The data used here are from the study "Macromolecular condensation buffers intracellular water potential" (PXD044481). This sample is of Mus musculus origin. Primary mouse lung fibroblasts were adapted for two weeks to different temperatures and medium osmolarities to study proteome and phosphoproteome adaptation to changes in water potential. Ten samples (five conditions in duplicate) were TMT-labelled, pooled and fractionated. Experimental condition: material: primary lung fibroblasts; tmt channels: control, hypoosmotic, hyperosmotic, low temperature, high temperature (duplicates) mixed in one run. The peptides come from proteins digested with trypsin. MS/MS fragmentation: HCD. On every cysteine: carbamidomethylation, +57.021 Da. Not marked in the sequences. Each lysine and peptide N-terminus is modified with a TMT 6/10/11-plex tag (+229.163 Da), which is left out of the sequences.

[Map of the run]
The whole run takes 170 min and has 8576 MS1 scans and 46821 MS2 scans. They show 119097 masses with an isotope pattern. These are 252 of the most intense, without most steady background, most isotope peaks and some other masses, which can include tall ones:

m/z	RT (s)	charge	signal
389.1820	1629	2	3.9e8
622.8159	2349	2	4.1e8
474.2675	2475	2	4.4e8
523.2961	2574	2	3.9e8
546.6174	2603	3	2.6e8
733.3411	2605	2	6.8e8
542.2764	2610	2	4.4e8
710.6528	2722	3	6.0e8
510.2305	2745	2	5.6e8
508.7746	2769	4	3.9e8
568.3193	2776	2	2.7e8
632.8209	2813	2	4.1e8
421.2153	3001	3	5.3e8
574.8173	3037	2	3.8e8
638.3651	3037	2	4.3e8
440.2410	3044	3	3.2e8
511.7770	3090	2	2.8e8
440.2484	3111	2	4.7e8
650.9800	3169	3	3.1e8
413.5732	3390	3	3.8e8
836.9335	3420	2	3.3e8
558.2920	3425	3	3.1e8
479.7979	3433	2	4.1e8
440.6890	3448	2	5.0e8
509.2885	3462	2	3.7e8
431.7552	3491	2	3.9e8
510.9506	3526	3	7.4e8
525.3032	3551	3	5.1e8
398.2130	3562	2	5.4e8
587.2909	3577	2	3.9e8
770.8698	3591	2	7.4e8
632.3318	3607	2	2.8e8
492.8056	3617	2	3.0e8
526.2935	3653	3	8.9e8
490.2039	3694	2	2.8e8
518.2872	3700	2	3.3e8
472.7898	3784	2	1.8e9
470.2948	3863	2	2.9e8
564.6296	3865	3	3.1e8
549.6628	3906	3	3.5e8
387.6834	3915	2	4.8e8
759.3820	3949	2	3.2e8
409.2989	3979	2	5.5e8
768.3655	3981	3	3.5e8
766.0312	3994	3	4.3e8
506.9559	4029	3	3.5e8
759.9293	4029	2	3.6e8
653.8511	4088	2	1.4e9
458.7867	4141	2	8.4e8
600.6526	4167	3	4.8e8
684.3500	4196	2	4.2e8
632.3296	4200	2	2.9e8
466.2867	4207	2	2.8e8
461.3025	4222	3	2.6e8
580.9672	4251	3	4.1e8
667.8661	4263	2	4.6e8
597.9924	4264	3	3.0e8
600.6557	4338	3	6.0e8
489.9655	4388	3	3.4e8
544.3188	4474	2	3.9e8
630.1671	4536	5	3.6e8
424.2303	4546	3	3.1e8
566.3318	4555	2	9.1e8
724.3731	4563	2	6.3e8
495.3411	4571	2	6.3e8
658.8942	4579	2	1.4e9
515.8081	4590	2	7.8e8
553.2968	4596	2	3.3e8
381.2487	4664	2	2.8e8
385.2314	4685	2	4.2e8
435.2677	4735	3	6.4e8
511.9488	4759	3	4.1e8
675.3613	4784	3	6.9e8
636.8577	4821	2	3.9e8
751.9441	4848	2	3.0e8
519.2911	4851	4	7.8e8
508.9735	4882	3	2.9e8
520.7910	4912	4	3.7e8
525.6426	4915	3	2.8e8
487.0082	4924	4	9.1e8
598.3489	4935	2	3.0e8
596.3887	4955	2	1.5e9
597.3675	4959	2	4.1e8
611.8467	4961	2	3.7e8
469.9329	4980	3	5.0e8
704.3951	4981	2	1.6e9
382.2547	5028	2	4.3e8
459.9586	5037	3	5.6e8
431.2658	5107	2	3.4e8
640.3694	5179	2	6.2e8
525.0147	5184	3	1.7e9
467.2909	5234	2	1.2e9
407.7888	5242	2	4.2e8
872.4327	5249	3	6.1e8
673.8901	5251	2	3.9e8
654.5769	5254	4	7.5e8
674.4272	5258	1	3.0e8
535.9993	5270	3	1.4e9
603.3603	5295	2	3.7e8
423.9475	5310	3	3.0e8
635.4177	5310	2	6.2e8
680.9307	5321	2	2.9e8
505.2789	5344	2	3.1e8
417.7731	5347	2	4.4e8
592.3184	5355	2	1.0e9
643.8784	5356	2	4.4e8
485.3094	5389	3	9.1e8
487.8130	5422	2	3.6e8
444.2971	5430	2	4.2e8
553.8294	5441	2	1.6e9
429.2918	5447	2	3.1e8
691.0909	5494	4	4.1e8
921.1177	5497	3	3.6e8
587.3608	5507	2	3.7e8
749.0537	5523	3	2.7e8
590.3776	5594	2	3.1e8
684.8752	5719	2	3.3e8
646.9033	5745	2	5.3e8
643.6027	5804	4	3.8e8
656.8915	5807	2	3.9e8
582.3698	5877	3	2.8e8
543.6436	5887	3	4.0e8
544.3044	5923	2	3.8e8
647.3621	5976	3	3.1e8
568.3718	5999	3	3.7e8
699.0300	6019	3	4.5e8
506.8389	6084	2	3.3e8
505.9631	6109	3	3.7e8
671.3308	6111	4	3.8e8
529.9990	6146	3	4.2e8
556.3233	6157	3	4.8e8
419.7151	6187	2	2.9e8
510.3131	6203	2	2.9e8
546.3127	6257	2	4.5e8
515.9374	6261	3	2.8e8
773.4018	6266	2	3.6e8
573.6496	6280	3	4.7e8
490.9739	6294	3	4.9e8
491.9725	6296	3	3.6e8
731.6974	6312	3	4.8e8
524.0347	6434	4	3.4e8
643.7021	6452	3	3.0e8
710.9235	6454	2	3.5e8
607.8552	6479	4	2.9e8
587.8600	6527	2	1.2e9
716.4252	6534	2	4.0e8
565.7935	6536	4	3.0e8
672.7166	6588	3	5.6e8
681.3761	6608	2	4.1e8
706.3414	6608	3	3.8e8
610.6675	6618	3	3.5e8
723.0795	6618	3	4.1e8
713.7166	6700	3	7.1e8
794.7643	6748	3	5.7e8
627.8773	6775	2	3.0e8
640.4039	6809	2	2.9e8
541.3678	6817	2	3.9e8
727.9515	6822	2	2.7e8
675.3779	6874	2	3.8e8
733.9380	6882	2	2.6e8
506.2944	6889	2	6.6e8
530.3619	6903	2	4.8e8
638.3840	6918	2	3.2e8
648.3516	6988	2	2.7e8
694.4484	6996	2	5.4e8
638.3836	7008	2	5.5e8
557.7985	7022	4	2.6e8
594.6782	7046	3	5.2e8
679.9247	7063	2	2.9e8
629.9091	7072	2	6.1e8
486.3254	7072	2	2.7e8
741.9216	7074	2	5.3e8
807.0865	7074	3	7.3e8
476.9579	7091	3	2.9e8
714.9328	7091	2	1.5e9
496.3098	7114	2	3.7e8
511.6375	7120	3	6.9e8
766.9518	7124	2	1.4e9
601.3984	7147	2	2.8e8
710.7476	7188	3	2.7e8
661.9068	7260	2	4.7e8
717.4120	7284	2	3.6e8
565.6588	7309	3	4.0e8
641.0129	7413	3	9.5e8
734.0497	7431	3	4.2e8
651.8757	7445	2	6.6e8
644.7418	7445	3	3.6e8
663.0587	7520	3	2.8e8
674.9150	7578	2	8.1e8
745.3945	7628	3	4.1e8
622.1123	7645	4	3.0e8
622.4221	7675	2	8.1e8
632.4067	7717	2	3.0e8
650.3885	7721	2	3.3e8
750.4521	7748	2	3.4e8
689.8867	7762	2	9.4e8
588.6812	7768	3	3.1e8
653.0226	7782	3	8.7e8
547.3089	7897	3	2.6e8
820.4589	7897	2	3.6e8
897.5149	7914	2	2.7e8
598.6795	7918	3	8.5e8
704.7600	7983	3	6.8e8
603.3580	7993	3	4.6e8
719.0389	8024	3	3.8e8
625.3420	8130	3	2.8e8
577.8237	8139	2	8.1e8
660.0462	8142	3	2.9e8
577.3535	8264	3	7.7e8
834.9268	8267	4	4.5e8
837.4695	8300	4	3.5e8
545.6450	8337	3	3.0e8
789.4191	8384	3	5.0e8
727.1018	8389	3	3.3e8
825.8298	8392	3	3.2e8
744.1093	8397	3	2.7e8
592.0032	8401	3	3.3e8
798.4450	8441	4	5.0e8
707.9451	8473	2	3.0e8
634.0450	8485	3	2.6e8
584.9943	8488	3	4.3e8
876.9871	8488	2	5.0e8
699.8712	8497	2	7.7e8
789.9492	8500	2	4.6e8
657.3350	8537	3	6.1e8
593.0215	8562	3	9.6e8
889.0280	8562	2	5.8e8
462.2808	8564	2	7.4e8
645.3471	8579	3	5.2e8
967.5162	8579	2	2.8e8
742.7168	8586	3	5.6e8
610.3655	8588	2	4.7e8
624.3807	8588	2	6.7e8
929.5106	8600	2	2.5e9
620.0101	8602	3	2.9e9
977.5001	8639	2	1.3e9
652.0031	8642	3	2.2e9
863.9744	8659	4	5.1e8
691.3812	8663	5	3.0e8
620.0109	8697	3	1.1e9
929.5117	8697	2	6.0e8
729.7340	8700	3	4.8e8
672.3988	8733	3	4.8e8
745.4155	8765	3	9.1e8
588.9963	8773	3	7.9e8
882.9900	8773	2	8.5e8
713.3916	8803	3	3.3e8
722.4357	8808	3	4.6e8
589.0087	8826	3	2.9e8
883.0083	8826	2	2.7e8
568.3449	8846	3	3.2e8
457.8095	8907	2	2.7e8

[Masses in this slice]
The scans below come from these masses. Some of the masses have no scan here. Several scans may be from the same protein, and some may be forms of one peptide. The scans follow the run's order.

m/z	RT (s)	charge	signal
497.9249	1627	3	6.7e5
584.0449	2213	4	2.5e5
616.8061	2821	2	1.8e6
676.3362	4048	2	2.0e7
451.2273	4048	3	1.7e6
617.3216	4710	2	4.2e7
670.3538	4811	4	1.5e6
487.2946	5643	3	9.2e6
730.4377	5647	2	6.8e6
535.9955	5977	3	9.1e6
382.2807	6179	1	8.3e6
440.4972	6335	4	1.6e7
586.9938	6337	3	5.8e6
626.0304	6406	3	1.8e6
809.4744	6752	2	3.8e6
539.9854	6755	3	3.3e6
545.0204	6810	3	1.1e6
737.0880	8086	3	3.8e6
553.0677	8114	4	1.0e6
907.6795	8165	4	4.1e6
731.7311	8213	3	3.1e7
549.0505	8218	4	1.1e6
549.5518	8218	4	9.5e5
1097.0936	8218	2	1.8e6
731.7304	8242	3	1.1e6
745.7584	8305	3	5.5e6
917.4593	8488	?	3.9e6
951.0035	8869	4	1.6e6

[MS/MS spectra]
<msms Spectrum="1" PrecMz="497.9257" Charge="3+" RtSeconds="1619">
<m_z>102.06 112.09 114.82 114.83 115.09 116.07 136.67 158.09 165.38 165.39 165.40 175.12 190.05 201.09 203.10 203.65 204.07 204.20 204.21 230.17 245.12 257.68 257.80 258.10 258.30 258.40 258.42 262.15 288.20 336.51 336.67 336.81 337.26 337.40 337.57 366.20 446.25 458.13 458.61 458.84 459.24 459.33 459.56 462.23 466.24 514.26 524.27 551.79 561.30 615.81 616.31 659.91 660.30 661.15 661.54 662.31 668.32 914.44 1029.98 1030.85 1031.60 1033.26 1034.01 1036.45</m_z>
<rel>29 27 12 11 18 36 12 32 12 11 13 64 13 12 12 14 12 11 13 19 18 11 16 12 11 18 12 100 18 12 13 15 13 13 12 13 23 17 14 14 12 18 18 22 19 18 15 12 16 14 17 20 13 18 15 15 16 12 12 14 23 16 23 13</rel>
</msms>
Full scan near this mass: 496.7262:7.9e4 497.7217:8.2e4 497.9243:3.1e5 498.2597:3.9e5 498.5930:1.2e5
Explained peaks:
* 175.12 = y1 +R
* 262.15 = y2 +S
* 462.23 = y4 +AE
* 561.30 = y5 +V
* 459.24 = y8++ +RAE
* 446.25 = b2 +SE
* 366.20 = b4++ +ER
* 466.24 = b6++ +AE
* 615.81 = b9++ +VAE
* 158.09 = y1-NH3
* 245.12 = y2-NH3
* 336.67 = y6-H2O++
* 914.44 = b6-NH3
* 102.06 = imm E
* 112.09 = imm R-NH3
* 230.17 = cleaved tag
* 616.31 = b9++ M+1
Putative peptide: SEERAEVAESR
Conf.: 99%

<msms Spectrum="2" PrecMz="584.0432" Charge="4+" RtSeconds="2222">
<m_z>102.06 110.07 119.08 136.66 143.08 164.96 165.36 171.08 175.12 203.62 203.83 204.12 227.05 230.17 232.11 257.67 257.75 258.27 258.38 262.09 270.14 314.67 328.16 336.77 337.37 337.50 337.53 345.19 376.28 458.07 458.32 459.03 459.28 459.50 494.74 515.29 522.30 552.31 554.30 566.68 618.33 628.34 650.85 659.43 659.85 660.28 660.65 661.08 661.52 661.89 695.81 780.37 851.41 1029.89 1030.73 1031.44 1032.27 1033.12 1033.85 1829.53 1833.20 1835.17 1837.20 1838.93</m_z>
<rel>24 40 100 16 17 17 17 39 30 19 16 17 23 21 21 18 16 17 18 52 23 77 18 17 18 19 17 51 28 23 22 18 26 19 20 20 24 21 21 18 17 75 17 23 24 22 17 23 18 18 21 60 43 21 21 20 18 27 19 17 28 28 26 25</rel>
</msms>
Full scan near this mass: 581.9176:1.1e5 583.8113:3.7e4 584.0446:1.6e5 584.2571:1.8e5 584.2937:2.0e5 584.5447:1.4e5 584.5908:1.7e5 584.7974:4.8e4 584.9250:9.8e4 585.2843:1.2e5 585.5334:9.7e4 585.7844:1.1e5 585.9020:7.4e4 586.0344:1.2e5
Explained peaks: -
Putative peptide: unassigned

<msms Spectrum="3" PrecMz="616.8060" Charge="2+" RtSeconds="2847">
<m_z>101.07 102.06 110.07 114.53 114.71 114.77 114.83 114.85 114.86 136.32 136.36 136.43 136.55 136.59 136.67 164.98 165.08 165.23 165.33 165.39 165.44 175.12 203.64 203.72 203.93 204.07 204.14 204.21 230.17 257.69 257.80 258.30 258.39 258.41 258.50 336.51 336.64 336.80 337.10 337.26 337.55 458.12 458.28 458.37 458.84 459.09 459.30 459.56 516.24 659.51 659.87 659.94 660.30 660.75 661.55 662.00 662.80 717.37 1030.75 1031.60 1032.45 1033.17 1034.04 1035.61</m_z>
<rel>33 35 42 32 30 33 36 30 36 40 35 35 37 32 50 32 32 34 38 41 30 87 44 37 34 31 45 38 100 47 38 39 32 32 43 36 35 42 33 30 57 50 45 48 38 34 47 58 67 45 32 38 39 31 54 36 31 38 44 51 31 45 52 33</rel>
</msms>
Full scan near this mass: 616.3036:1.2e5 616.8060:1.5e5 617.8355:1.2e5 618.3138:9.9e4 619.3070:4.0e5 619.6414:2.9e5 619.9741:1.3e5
Explained peaks: -
Putative peptide: no reliable match

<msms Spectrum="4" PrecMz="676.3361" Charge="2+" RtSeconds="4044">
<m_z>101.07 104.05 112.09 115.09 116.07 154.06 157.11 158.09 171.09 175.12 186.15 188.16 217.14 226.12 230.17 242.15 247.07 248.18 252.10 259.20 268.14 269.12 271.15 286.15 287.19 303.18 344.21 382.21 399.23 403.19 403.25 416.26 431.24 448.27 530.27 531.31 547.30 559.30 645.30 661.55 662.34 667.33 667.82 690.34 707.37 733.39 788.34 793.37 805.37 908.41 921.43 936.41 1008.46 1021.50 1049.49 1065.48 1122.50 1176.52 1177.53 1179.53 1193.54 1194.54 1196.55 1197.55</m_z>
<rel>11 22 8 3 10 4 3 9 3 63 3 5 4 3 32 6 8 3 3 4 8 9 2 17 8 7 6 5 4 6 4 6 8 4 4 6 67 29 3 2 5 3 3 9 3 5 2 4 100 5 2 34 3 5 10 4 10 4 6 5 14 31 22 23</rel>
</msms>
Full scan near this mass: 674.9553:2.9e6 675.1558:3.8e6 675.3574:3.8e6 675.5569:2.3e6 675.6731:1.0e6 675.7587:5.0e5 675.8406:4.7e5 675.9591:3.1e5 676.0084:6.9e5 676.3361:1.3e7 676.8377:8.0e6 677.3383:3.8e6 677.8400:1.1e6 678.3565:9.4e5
Explained peaks:
* 175.12 = y1 +R
* 303.18 = y2 +Q
* 416.26 = y3 +L
* 547.30 = y4 +M
* 793.37 = y6 +MD
* 921.43 = y7 +Q
* 1008.46 = y8 +S
* 1065.48 = y9 +G
* 287.19 = b1 +G
* 344.21 = b2 +G
* 431.24 = b3 +S
* 559.30 = b4 +Q
* 690.34 = b5 +M
* 805.37 = b6 +D
* 936.41 = b7 +M
* 1049.49 = b8 +L
* 157.11 = y1-H2O
* 158.09 = y1-NH3
* 286.15 = y2-NH3
* 399.23 = y3-NH3
* 530.27 = y4-NH3
* 645.30 = y5-NH3
* 788.34 = b6-NH3
* 259.20 = a1
* 403.25 = a3
* 531.31 = a4
* 908.41 = a7
* 1021.50 = a8
* 667.33 = parent-H2O++
* 667.82 = parent-NH3++
* 242.15 = int LQ
* 247.07 = int MD
* 101.07 = imm Q
* 104.05 = imm M
* 112.09 = imm R-NH3
* 230.17 = cleaved tag
Putative peptide: GGSQMDMLQR
Conf.: 99%

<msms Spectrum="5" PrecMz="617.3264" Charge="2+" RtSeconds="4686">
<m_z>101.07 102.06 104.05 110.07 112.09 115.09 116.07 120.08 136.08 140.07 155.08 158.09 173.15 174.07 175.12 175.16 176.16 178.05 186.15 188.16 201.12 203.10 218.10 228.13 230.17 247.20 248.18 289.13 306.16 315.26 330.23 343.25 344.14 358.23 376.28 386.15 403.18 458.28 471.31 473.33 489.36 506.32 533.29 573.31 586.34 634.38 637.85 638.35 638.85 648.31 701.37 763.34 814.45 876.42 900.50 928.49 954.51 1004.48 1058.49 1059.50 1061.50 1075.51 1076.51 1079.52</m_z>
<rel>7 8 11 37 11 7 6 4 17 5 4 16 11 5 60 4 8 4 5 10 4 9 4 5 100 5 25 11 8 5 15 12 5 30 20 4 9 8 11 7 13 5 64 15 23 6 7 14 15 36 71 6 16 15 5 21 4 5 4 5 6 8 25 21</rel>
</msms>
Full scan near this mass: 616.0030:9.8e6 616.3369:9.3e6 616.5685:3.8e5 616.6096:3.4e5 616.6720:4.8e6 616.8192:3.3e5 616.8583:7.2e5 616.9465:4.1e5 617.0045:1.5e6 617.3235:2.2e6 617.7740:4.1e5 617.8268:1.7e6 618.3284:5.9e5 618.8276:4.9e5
Explained peaks:
* 175.12 = y1 +R
* 306.16 = y2 +M
* 533.29 = y4 +LN
* 648.31 = y5 +D
* 763.34 = y6 +D
* 876.42 = y7 +L
* 358.23 = b1 +Q
* 471.31 = b2 +L
* 586.34 = b3 +D
* 701.37 = b4 +D
* 814.45 = b5 +L
* 928.49 = b6 +N
* 158.09 = y1-NH3
* 289.13 = y2-NH3
* 403.18 = y3-NH3
* 330.23 = a1
* 900.50 = a6
* 228.13 = int LN
* 344.14 = int LDD
* 101.07 = imm Q
* 104.05 = imm M
* 112.09 = imm R-NH3
* 230.17 = cleaved tag
Putative peptide: QLDDLNMR
Conf.: 99%

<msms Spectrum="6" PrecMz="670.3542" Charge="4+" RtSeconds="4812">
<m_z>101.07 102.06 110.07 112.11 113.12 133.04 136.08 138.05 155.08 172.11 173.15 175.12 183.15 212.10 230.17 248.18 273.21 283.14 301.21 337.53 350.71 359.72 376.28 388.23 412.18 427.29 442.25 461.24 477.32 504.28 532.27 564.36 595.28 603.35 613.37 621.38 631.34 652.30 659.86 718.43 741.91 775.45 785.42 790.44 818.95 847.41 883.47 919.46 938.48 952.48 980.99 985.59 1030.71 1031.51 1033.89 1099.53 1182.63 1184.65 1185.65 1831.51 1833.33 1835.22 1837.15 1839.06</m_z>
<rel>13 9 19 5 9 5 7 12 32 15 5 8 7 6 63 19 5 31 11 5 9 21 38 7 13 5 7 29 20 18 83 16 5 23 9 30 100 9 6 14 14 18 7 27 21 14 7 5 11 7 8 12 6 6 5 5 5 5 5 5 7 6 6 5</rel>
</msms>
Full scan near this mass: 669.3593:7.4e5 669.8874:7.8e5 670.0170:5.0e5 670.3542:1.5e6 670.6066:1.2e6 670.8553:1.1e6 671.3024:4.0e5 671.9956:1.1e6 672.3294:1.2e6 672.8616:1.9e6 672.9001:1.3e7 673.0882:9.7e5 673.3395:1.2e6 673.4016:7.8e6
Explained peaks:
* 376.28 = y1 +K
* 477.32 = y2 +T
* 564.36 = y3 +S
* 621.38 = y4 +G
* 718.43 = y5 +P
* 359.72 = y5++
* 775.45 = y6 +G
* 388.23 = y6++
* 985.59 = y8 +PL
* 741.91 = y12++
* 790.44 = y13++ +P
* 818.95 = y14++ +G
* 883.47 = y15++ +E
* 301.21 = b1 +A
* 461.24 = b2 +C
* 532.27 = b3 +A
* 631.34 = b4 +V
* 785.42 = b6 +PG
* 847.41 = b14++
* 952.48 = b16++ +PL
* 980.99 = b17++ +G
* 350.71 = y5-H2O++
* 938.48 = y16-H2O++
* 273.21 = a1
* 504.28 = a3
* 603.35 = a4
* 155.08 = int PG
* 212.10 = int GPG
* 283.14 = int PGQ
* 412.18 = int PGQE
* 595.28 = int PPERD
* 101.07 = imm Q
* 102.06 = imm E
* 133.04 = imm C(cam)
* 230.17 = cleaved tag
Putative peptide: ACAVPGQEGPPERDPLGPGSTK
Conf.: 99%

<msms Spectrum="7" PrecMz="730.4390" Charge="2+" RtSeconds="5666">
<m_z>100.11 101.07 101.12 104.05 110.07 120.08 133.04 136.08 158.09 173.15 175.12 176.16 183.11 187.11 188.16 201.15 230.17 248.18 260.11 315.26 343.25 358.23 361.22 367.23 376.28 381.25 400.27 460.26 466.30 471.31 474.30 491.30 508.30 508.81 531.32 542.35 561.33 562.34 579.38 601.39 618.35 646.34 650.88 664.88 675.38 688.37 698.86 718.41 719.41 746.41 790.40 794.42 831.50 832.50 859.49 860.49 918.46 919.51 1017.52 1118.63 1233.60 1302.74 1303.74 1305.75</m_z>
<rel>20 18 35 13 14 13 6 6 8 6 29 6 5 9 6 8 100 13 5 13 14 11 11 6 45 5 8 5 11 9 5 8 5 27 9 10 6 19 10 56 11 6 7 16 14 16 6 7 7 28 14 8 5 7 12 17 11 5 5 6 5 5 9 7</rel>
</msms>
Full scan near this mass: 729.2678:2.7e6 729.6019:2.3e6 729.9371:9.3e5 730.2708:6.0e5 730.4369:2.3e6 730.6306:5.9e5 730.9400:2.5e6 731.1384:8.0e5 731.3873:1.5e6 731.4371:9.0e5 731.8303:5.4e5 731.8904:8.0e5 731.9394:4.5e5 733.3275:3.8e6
Explained peaks:
* 376.28 = y1 +K
* 601.39 = y3 +PQ
* 343.25 = b1 +L
* 400.27 = b2 +G
* 531.32 = b3 +M
* 618.35 = b4 +S
* 746.41 = b5 +Q
* 859.49 = b6 +I
* 315.26 = a1
* 718.41 = a5
* 831.50 = a6
* 101.07 = imm Q
* 104.05 = imm M
* 230.17 = cleaved tag
Putative peptide: LGMSQIPQK
Conf.: 99%

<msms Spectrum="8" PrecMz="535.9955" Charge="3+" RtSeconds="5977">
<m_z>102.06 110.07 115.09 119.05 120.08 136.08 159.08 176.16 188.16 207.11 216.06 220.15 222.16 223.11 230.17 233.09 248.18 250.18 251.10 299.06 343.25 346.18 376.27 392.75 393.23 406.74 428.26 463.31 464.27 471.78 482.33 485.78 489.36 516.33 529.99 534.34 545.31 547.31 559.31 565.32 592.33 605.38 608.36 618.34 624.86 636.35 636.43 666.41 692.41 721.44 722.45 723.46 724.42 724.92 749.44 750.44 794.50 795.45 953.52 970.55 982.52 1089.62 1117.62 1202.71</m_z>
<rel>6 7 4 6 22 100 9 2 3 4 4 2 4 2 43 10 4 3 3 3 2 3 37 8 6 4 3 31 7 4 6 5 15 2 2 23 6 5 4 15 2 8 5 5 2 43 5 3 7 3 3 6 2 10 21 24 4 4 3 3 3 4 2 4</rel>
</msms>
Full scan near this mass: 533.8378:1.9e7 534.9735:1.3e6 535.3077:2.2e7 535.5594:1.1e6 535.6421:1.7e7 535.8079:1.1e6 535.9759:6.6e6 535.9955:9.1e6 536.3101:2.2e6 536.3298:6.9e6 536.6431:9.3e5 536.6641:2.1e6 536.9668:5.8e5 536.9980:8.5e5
Explained peaks:
* 376.27 = y1 +K
* 489.36 = y2 +L
* 636.43 = y3 +F
* 723.46 = y4 +S
* 794.50 = y5 +A
* 343.25 = b1 +L
* 250.18 = b2++ +R
* 406.74 = b5++ +PSE
* 970.55 = b7 +AS
* 485.78 = b7++
* 1117.62 = b8 +F
* 559.31 = b8++
* 545.31 = y8-H2O++
* 482.33 = b2-NH3
* 666.41 = b4-NH3
* 795.45 = b5-NH3
* 953.52 = b7-NH3
* 1089.62 = a8
* 529.99 = parent-H2O+++
* 102.06 = imm E
* 120.08 = imm F
* 230.17 = cleaved tag
Putative peptide: LRPSEASFLK
Conf.: 99%
Further peaks fit a co-eluting peptide: YATALYSAASK/3 at m/z 535.31, with y2 463.31, b2 464.27, y3 534.34, b3 565.32, y4 605.38, b4 636.35, y5 692.41, b5 749.44

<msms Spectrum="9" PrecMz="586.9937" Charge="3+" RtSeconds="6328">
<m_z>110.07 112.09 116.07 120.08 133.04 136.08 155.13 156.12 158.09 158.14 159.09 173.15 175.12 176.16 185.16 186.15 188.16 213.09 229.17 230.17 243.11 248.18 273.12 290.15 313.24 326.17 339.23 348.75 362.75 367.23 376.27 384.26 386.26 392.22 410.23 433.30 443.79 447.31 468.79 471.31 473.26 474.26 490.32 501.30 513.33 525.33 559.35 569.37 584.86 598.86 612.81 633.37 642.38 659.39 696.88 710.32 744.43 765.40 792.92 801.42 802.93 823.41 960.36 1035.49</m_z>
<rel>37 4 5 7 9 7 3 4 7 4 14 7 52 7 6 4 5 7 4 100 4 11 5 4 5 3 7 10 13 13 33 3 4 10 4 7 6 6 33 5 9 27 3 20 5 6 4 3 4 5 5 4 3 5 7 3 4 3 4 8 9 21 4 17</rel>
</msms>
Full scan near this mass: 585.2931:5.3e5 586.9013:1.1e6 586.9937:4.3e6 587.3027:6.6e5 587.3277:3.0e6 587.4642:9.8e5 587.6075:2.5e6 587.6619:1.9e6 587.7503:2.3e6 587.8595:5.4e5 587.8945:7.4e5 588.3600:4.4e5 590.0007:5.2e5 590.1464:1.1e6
Explained peaks:
* 175.12 = y1 +R
* 290.15 = y2 +D
* 710.32 = y5 +FSW
* 823.41 = y6 +L
* 1035.49 = y8 +PD
* 696.88 = y9++ +K
* 367.23 = b1 +H
* 362.75 = b2++ +K
* 468.79 = b4++ +PD
* 525.33 = b5++ +L
* 598.86 = b6++ +F
* 642.38 = b7++ +S
* 792.92 = b9++ +WD
* 158.09 = y1-NH3
* 273.12 = y2-NH3
* 633.37 = b7-H2O++
* 339.23 = a1
* 326.17 = int PDL
* 110.07 = imm H
* 112.09 = imm R-NH3
* 120.08 = imm F
* 159.09 = imm W
* 230.17 = cleaved tag
Putative peptide: HKPDLFSWDR
Conf.: 99%

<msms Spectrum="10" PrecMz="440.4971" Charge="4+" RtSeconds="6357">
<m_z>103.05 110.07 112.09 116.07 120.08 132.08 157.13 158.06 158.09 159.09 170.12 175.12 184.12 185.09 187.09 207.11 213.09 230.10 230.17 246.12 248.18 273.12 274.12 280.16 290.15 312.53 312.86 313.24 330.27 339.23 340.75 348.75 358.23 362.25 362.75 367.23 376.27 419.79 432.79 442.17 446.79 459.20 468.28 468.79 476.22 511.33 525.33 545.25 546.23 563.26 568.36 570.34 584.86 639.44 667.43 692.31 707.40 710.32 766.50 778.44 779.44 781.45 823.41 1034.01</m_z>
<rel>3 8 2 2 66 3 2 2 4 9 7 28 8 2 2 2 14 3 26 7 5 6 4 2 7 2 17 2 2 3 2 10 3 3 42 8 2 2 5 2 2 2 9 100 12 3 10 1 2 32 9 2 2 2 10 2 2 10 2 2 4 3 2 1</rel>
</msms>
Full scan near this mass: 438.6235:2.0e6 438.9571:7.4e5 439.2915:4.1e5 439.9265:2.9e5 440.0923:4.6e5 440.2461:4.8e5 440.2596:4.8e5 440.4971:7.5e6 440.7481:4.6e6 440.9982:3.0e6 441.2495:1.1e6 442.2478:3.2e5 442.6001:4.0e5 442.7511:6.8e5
The same neutral mass as scan 9, in a different charge state and at about the same time. Shared peaks include that scan's b1, b2++, b4++, b5++, y1, y2, y5 and y6.
Explained peaks:
* 175.12 = y1 +R
* 290.15 = y2 +D
* 476.22 = y3 +W
* 563.26 = y4 +S
* 710.32 = y5 +F
* 823.41 = y6 +L
* 367.23 = b1 +H
* 184.12 = b1++
* 362.75 = b2++ +K
* 468.79 = b4++ +PD
* 312.86 = b4+++
* 525.33 = b5++ +L
* 158.09 = y1-NH3
* 273.12 = y2-NH3
* 459.20 = y3-NH3
* 230.10 = y3-NH3++
* 545.25 = y4-H2O
* 546.23 = y4-NH3
* 692.31 = y5-H2O
* 339.23 = a1
* 185.09 = int PD-CO
* 213.09 = int PD
* 246.12 = int SW-CO
* 274.12 = int SW
* 110.07 = imm H
* 112.09 = imm R-NH3
* 120.08 = imm F
* 159.09 = imm W
* 230.17 = cleaved tag
Putative peptide: HKPDLFSWDR
Conf.: 99%

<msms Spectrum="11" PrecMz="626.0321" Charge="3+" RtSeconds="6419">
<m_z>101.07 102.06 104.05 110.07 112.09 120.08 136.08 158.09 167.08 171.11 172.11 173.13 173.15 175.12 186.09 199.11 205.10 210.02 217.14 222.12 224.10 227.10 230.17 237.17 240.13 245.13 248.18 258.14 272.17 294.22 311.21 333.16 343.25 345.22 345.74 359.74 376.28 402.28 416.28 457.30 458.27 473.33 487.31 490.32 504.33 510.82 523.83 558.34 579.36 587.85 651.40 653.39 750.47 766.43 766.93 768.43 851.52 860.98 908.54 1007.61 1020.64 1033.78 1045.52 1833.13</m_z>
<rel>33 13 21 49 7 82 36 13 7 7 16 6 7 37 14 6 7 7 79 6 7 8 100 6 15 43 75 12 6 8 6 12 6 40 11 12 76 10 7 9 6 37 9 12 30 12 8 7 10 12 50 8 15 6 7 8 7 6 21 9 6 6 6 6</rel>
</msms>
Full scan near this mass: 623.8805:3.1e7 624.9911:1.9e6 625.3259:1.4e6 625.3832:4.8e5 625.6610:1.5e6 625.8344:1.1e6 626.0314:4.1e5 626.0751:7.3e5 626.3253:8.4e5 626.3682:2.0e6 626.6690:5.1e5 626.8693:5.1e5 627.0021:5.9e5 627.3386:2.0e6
Explained peaks:
* 175.12 = y1 +R
* 345.22 = y3 +LG
* 1045.52 = y9
* 294.22 = b1++ +K
* 359.74 = b2++ +M
* 416.28 = b3++ +I
* 523.83 = b5++ +SQ
* 587.85 = b6++ +Q
* 766.43 = b9++ +LED
* 158.09 = y1-NH3
* 101.07 = imm Q
* 102.06 = imm E
* 104.05 = imm M
* 112.09 = imm R-NH3
* 230.17 = cleaved tag
* 766.93 = b9++ M+1
Putative peptide: KMISQQLEDLGR
Conf.: 60%

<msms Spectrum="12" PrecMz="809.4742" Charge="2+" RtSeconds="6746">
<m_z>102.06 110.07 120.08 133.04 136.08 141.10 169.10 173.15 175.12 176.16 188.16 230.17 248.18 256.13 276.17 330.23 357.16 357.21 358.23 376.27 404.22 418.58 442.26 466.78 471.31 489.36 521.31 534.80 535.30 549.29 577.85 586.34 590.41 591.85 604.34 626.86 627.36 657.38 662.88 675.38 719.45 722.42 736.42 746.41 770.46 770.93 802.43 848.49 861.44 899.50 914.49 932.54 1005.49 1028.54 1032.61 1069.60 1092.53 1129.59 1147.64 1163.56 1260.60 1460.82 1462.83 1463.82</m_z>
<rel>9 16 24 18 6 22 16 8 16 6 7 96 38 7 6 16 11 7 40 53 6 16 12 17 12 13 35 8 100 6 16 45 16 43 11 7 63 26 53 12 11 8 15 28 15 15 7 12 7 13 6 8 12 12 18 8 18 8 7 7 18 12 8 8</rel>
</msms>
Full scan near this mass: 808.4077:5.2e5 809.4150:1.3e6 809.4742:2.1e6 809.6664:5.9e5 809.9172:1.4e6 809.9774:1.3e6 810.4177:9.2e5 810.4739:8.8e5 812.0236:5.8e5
Explained peaks:
* 376.27 = y1 +K
* 489.36 = y2 +I
* 590.41 = y3 +T
* 719.45 = y4 +E
* 848.49 = y5 +E
* 1032.61 = y7 +AI
* 1147.64 = y8 +D
* 358.23 = b1 +Q
* 471.31 = b2 +L
* 586.34 = b3 +D
* 657.38 = b4 +A
* 770.46 = b5 +I
* 899.50 = b6 +E
* 1028.54 = b7 +E
* 1129.59 = b8 +T
* 330.23 = a1
* 102.06 = imm E
* 230.17 = cleaved tag
Putative peptide: QLDAIEETIK
Conf.: 99%

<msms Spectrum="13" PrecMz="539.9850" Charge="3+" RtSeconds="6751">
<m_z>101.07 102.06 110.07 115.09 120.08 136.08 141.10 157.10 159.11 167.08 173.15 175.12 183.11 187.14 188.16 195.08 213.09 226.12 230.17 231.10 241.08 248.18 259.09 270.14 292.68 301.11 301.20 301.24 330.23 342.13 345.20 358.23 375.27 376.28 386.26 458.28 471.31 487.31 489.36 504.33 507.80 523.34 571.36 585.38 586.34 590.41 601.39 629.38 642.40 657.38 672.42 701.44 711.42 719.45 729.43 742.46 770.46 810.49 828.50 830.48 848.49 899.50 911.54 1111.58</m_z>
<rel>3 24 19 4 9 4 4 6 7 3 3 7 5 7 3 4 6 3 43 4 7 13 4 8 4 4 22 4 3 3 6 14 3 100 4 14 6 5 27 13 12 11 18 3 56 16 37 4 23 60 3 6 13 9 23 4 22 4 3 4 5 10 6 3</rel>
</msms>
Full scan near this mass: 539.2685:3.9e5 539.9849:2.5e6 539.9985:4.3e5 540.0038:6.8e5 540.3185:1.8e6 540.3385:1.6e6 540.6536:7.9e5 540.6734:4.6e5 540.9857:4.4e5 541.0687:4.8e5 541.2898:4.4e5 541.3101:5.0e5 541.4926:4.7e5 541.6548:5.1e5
Same neutral mass as scan 12, in a different charge state and at about the same time. The peaks in common include scan 12's b4, b5, b6, y1, y2, y3, y4 and y5.
Explained peaks:
* 376.28 = y1 +K
* 489.36 = y2 +I
* 590.41 = y3 +T
* 719.45 = y4 +E
* 848.49 = y5 +E
* 358.23 = b1 +Q
* 471.31 = b2 +L
* 586.34 = b3 +D
* 657.38 = b4 +A
* 770.46 = b5 +I
* 899.50 = b6 +E
* 701.44 = y4-H2O
* 830.48 = y5-H2O
* 507.80 = y7-H2O++
* 1111.58 = b8-H2O
* 330.23 = a1
* 629.38 = a4
* 742.46 = a5
* 213.09 = int ET-H2O
* 231.10 = int ET
* 241.08 = int EE-H2O
* 259.09 = int EE
* 101.07 = imm Q
* 102.06 = imm E
* 230.17 = cleaved tag
Putative peptide: QLDAIEETIK
Conf.: 99%

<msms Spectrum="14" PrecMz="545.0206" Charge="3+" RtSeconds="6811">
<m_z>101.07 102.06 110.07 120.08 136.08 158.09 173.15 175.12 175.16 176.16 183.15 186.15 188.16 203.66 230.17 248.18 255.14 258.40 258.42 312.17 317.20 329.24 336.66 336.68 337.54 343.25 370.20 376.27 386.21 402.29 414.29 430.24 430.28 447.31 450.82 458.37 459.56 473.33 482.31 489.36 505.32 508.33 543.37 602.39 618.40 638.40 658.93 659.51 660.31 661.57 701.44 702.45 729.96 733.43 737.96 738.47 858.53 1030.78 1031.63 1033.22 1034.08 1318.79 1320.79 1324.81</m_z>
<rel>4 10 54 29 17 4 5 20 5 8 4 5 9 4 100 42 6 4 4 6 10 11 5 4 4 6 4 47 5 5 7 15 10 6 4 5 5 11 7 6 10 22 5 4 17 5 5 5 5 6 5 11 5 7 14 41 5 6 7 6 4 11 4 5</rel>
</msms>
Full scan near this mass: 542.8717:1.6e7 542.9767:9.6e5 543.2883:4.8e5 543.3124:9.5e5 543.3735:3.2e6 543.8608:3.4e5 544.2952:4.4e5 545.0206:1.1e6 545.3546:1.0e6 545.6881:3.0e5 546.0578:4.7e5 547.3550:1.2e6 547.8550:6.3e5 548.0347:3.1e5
Explained peaks:
* 376.27 = y1 +K
* 505.32 = y2 +E
* 618.40 = y3 +L
* 733.43 = y4 +D
* 602.39 = y6++ +LK
* 658.93 = y7++ +I
* 317.20 = b1 +S
* 430.28 = b2 +I
* 543.37 = b3 +L
* 450.82 = b4++ +K
* 508.33 = b5++ +D
* 402.29 = a2
* 102.06 = imm E
* 230.17 = cleaved tag
Putative peptide: SILKDLEK
Conf.: 99%

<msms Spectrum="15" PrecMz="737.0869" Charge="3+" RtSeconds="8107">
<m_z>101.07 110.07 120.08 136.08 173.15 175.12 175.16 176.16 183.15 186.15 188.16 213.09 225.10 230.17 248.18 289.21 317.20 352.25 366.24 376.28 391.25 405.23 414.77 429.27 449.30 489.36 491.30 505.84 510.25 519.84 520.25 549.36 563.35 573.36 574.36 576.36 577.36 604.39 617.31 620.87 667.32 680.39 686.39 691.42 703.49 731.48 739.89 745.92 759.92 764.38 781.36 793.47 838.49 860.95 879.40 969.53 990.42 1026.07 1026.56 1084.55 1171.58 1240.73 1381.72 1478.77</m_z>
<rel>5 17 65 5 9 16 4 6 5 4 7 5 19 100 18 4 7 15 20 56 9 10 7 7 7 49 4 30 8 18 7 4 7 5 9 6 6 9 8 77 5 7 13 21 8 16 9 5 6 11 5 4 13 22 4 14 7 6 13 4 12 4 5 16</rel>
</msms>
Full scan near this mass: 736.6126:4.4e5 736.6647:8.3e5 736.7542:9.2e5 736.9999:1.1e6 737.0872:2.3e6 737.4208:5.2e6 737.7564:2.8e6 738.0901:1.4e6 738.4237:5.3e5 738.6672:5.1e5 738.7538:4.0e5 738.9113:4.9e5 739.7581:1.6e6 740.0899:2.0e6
Explained peaks:
* 376.28 = y1 +K
* 489.36 = y2 +L
* 604.39 = y3 +D
* 691.42 = y4 +S
* 838.49 = y5 +F
* 969.53 = y6 +M
* 1084.55 = y7 +D
* 1171.58 = y8 +S
* 1381.72 = y10 +PI
* 1478.77 = y11 +P
* 739.89 = y11++
* 317.20 = b1 +S
* 731.48 = b3 +GK
* 366.24 = b3++
* 414.77 = b4++ +P
* 519.84 = b6++ +PI
* 563.35 = b7++ +S
* 1240.73 = b8 +D
* 620.87 = b8++
* 686.39 = b9++ +M
* 759.92 = b10++ +F
* 860.95 = b12++ +SD
* 289.21 = a1
* 703.49 = a3
* 510.25 = int PPISD
* 120.08 = imm F
* 230.17 = cleaved tag
Putative peptide: SGKPPISDMFSDLK
Conf.: 99%

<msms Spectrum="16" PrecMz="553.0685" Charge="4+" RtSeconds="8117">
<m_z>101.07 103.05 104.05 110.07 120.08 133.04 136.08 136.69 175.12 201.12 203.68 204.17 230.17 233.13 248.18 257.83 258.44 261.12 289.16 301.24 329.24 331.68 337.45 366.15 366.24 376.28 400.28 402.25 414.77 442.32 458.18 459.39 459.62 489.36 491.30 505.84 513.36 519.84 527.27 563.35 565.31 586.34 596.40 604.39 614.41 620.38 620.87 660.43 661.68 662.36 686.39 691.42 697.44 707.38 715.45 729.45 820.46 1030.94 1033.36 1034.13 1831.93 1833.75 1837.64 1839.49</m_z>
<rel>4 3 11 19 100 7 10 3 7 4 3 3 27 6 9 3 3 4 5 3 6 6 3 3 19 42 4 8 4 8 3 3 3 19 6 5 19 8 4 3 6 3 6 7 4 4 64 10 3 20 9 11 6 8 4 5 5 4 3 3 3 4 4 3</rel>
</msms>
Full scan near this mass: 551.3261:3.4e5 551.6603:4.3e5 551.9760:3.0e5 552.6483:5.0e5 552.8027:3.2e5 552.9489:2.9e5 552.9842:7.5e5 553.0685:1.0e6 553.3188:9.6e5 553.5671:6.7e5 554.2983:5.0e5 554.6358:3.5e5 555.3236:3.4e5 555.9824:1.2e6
The same neutral mass as scan 15, at another charge and at about the same time. Recurring here: scan 15's b6++, b7++, b8++, b9++, y1, y2, y3 and y4.
Explained peaks:
* 376.28 = y1 +K
* 489.36 = y2 +L
* 604.39 = y3 +D
* 691.42 = y4 +S
* 366.24 = b3++ +SGK
* 414.77 = b4++ +P
* 519.84 = b6++ +PI
* 563.35 = b7++ +S
* 620.87 = b8++ +D
* 686.39 = b9++ +M
* 201.12 = int IS
* 104.05 = imm M
* 120.08 = imm F
* 230.17 = cleaved tag
Putative peptide: SGKPPISDMFSDLK
Conf.: 99%

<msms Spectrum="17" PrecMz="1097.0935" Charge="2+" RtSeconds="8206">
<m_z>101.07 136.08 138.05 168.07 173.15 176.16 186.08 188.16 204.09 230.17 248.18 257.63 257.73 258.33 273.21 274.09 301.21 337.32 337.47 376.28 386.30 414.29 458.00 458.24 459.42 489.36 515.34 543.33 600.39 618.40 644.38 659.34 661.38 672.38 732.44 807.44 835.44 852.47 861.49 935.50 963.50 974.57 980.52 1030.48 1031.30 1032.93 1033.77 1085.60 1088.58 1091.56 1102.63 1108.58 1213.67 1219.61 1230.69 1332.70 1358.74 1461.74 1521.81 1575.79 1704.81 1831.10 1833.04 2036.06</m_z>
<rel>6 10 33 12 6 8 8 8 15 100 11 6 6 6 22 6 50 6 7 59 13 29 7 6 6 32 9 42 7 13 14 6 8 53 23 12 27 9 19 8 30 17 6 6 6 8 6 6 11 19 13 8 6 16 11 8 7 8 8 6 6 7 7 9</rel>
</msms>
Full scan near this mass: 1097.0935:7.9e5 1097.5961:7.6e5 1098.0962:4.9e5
Explained peaks:
* 376.28 = y1 +K
* 489.36 = y2 +L
* 618.40 = y3 +E
* 732.44 = y4 +N
* 861.49 = y5 +E
* 974.57 = y6 +L
* 1102.63 = y7 +Q
* 1230.69 = y8 +Q
* 1358.74 = y9 +Q
* 1521.81 = y10 +Y
* 301.21 = b1 +A
* 414.29 = b2 +L
* 543.33 = b3 +E
* 672.38 = b4 +E
* 835.44 = b5 +Y
* 963.50 = b6 +Q
* 1091.56 = b7 +Q
* 1219.61 = b8 +Q
* 1332.70 = b9 +L
* 1461.74 = b10 +E
* 1575.79 = b11 +N
* 1704.81 = b12 +E
* 600.39 = y3-H2O
* 1085.60 = y7-NH3
* 1213.67 = y8-NH3
* 273.21 = a1
* 386.30 = a2
* 515.34 = a3
* 644.38 = a4
* 807.44 = a5
* 935.50 = a6
* 1088.58 = parent-NH3++
* 101.07 = imm Q
* 136.08 = imm Y
* 230.17 = cleaved tag
Putative peptide: ALEEYQQQLENELK
Conf.: 99%

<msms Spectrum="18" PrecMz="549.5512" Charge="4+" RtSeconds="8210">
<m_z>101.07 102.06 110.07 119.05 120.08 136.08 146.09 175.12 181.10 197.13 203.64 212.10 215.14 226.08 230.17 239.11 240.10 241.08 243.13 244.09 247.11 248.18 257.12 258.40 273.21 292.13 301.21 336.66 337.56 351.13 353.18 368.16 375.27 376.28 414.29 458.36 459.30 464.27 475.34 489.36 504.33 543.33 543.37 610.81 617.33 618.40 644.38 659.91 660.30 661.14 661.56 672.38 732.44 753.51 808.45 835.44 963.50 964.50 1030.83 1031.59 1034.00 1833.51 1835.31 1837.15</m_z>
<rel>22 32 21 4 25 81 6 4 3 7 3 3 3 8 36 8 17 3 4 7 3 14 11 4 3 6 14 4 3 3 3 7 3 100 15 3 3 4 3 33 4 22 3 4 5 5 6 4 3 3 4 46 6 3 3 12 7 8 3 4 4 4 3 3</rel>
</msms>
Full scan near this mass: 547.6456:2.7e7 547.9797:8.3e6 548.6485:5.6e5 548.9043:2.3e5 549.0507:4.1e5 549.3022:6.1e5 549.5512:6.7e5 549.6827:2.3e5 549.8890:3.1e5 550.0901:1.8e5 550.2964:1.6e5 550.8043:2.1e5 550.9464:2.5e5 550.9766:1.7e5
Explained peaks:
* 376.28 = y1 +K
* 489.36 = y2 +L
* 618.40 = y3 +E
* 732.44 = y4 +N
* 301.21 = b1 +A
* 414.29 = b2 +L
* 543.33 = b3 +E
* 672.38 = b4 +E
* 835.44 = b5 +Y
* 963.50 = b6 +Q
* 273.21 = a1
* 644.38 = a4
* 215.14 = int LE-CO
* 226.08 = int EN-H2O
* 243.13 = int LE
* 244.09 = int EN
* 257.12 = int QQ
* 292.13 = int YQ
* 101.07 = imm Q
* 102.06 = imm E
* 136.08 = imm Y
* 230.17 = cleaved tag
* 964.50 = b6 M+1
Putative peptide: ALEEYQQQLENELK with an M+2 precursor
Conf.: 98%

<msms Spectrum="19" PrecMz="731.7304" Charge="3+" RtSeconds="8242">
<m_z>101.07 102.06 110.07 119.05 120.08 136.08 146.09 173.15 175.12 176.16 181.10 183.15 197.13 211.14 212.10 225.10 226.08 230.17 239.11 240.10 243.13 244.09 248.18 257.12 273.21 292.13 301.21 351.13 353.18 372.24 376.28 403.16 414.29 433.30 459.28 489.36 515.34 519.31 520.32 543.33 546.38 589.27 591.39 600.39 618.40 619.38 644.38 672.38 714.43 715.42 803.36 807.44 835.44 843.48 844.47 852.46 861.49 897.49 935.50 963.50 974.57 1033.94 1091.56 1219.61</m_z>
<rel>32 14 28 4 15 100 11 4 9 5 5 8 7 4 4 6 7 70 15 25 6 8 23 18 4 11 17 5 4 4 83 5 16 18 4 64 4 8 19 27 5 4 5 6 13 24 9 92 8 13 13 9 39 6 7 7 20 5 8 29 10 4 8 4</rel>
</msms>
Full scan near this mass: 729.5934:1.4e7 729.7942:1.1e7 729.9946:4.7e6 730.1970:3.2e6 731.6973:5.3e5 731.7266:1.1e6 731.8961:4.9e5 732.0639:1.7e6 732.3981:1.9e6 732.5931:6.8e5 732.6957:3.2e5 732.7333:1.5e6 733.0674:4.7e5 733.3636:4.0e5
Same neutral mass as scan 17, in a different charge state. The peaks in common include scan 17's b6, b7, b8, y1, y2, y3, y5 and y6.
Explained peaks:
* 376.28 = y1 +K
* 489.36 = y2 +L
* 618.40 = y3 +E
* 861.49 = y5 +EN
* 974.57 = y6 +L
* 301.21 = b1 +A
* 414.29 = b2 +L
* 543.33 = b3 +E
* 672.38 = b4 +E
* 835.44 = b5 +Y
* 963.50 = b6 +Q
* 1091.56 = b7 +Q
* 1219.61 = b8 +Q
* 600.39 = y3-H2O
* 714.43 = y4-H2O
* 715.42 = y4-NH3
* 843.48 = y5-H2O
* 844.47 = y5-NH3
* 273.21 = a1
* 515.34 = a3
* 644.38 = a4
* 807.44 = a5
* 935.50 = a6
* 226.08 = int EN-H2O
* 243.13 = int LE
* 244.09 = int EN
* 257.12 = int QQ
* 292.13 = int YQ
* 101.07 = imm Q
* 102.06 = imm E
* 136.08 = imm Y
* 230.17 = cleaved tag
Putative peptide: ALEEYQQQLENELK
Conf.: 99%

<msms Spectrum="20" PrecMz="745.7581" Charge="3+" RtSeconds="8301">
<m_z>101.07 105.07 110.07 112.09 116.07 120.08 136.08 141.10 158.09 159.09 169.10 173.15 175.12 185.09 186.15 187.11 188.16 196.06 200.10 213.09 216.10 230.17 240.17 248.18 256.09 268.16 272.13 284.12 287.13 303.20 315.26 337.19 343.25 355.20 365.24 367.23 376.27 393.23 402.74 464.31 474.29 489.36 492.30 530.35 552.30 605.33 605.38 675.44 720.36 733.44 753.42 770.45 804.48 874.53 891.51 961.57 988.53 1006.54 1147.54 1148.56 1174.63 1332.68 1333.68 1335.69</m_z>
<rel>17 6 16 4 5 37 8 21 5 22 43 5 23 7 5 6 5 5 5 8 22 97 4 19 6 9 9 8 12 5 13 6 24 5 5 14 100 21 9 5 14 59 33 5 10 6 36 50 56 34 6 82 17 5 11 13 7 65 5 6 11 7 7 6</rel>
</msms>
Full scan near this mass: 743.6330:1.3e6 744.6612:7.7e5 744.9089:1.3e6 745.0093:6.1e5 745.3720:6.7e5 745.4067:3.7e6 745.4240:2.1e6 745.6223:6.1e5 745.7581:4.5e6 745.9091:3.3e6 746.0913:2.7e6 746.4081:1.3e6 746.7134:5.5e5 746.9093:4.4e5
Explained peaks:
* 376.27 = y1 +K
* 489.36 = y2 +I
* 675.44 = y3 +W
* 874.53 = y5 +QA
* 961.57 = y6 +S
* 393.23 = b1 +Y
* 492.30 = b2 +V
* 605.38 = b3 +L
* 733.44 = b4 +Q
* 804.48 = b5 +A
* 891.51 = b6 +S
* 1006.54 = b7 +D
* 1174.63 = b9 +PA
* 474.29 = b2-H2O
* 988.53 = b7-H2O
* 365.24 = a1
* 464.31 = a2
* 141.10 = int PA-CO
* 169.10 = int PA
* 185.09 = int DP-CO
* 187.11 = int VS
* 200.10 = int QA
* 213.09 = int DP
* 216.10 = int SQ
* 268.16 = int PAV
* 284.12 = int DPA
* 287.13 = int QAS
* 355.20 = int PAVS
* 101.07 = imm Q
* 136.08 = imm Y
* 159.09 = imm W
* 230.17 = cleaved tag
Putative peptide: YVLQASDPAVSQAWIK with an M+1 precursor
Conf.: 99%

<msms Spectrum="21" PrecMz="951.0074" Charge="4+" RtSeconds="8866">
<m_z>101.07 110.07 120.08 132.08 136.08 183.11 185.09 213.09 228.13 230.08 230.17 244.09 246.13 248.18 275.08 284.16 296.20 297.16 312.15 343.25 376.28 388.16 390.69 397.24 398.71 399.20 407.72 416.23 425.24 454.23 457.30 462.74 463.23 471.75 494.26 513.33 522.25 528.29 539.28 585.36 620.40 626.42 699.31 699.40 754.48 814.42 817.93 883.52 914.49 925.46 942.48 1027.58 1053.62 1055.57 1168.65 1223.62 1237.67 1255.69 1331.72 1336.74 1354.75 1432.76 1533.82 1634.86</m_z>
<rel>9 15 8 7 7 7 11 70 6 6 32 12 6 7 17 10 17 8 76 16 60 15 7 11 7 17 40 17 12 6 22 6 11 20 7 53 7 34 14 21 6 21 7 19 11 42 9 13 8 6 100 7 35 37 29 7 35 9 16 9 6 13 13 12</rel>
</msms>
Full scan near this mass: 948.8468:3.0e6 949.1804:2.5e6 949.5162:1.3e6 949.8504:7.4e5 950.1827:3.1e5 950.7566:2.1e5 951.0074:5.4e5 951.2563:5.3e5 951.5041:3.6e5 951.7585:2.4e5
Explained peaks:
* 376.28 = y1 +K
* 513.33 = y2 +H
* 626.42 = y3 +L
* 754.48 = y4 +Q
* 883.52 = y5 +E
* 1053.62 = y7 +GL
* 1331.72 = y9 +YD
* 1432.76 = y10 +T
* 1533.82 = y11 +T
* 1634.86 = y12 +T
* 817.93 = y12++
* 1223.62 = y19++
* 343.25 = b1 +L
* 457.30 = b2 +N
* 585.36 = b3 +Q
* 699.40 = b4 +N
* 814.42 = b5 +D
* 942.48 = b6 +Q
* 1055.57 = b7 +L
* 1168.65 = b8 +L
* 1255.69 = b9 +S
* 1354.75 = b10 +V
* 925.46 = b6-NH3
* 1237.67 = b9-H2O
* 1336.74 = b10-H2O
* 914.49 = a6
* 1027.58 = a7
* 185.09 = int PD-CO
* 213.09 = int PD
* 228.13 = int IN
* 230.08 = int ND
* 244.09 = int DQ
* 275.08 = int NC
* 284.16 = int SVP
* 312.15 = int VPD
* 388.16 = int INC
* 397.24 = int LSVP
* 425.24 = int PDVI
* 539.28 = int PDVIN
* 699.31 = int PDVINC
* 101.07 = imm Q
* 110.07 = imm H
* 136.08 = imm Y
* 230.17 = cleaved tag
Putative peptide: LNQNDQLLSVPDVINCLTTTYDGLEQLHK with an M+1 precursor
Conf.: 98%

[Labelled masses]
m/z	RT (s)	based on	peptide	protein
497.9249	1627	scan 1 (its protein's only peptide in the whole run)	SEERAEVAESR	Tpm2 (or a close relative) (rests on one peptide)
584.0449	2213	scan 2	unknown	-
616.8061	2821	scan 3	unknown	-
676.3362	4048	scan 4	GGSQMDMLQR	Utrn
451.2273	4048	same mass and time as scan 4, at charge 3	GGSQMDMLQR	Utrn
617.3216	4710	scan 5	QLDDLNMR	Utrn
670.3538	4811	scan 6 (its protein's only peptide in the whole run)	ACAVPGQEGPPERDPLGPGSTK	Arhgef25 (rests on one peptide)
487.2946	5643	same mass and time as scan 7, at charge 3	LGMSQIPQK	Utrn
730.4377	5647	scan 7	LGMSQIPQK	Utrn
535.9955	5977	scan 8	LRPSEASFLK	Utrn
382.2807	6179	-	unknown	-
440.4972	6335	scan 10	HKPDLFSWDR	Utrn
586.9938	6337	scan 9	HKPDLFSWDR	Utrn
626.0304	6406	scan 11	KMISQQLEDLGR (uncertain)	Utrn, if the peptide is right
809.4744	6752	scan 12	QLDAIEETIK	Utrn
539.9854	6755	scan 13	QLDAIEETIK	Utrn
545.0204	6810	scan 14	SILKDLEK	Utrn
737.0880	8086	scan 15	SGKPPISDMFSDLK	Utrn
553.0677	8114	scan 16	SGKPPISDMFSDLK	Utrn
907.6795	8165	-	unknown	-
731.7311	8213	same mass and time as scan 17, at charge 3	ALEEYQQQLENELK	Utrn
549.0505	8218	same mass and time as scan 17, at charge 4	ALEEYQQQLENELK	Utrn
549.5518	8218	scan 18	ALEEYQQQLENELK with an M+2 precursor	Utrn
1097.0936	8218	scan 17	ALEEYQQQLENELK	Utrn
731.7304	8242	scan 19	ALEEYQQQLENELK	Utrn
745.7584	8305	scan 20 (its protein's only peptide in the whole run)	YVLQASDPAVSQAWIK with an M+1 precursor	Arhgef25 (rests on one peptide)
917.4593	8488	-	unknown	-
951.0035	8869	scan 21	LNQNDQLLSVPDVINCLTTTYDGLEQLHK with an M+1 precursor	Utrn

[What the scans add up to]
- Scans 4, 5, 7, 8, 9, 10, 12, 13, 14, 15, 16, 17, 18, 19 and 21: 10 peptides of Utrophin (Utrn, E9Q6R7). These scans cover residues 48-61, 192-201, 642-650, 806-815, 892-905, 1413-1422, 1589-1596, 2046-2055, 2771-2778 and 2893-2921 of its 3430 residues. Scan 11 may belong here too.
- Scans 6 and 20: 2 peptides of Rho guanine nucleotide exchange factor 25 (Arhgef25, Q9CWR0). These scans cover residues 25-46 and 483-498 of its 618 residues.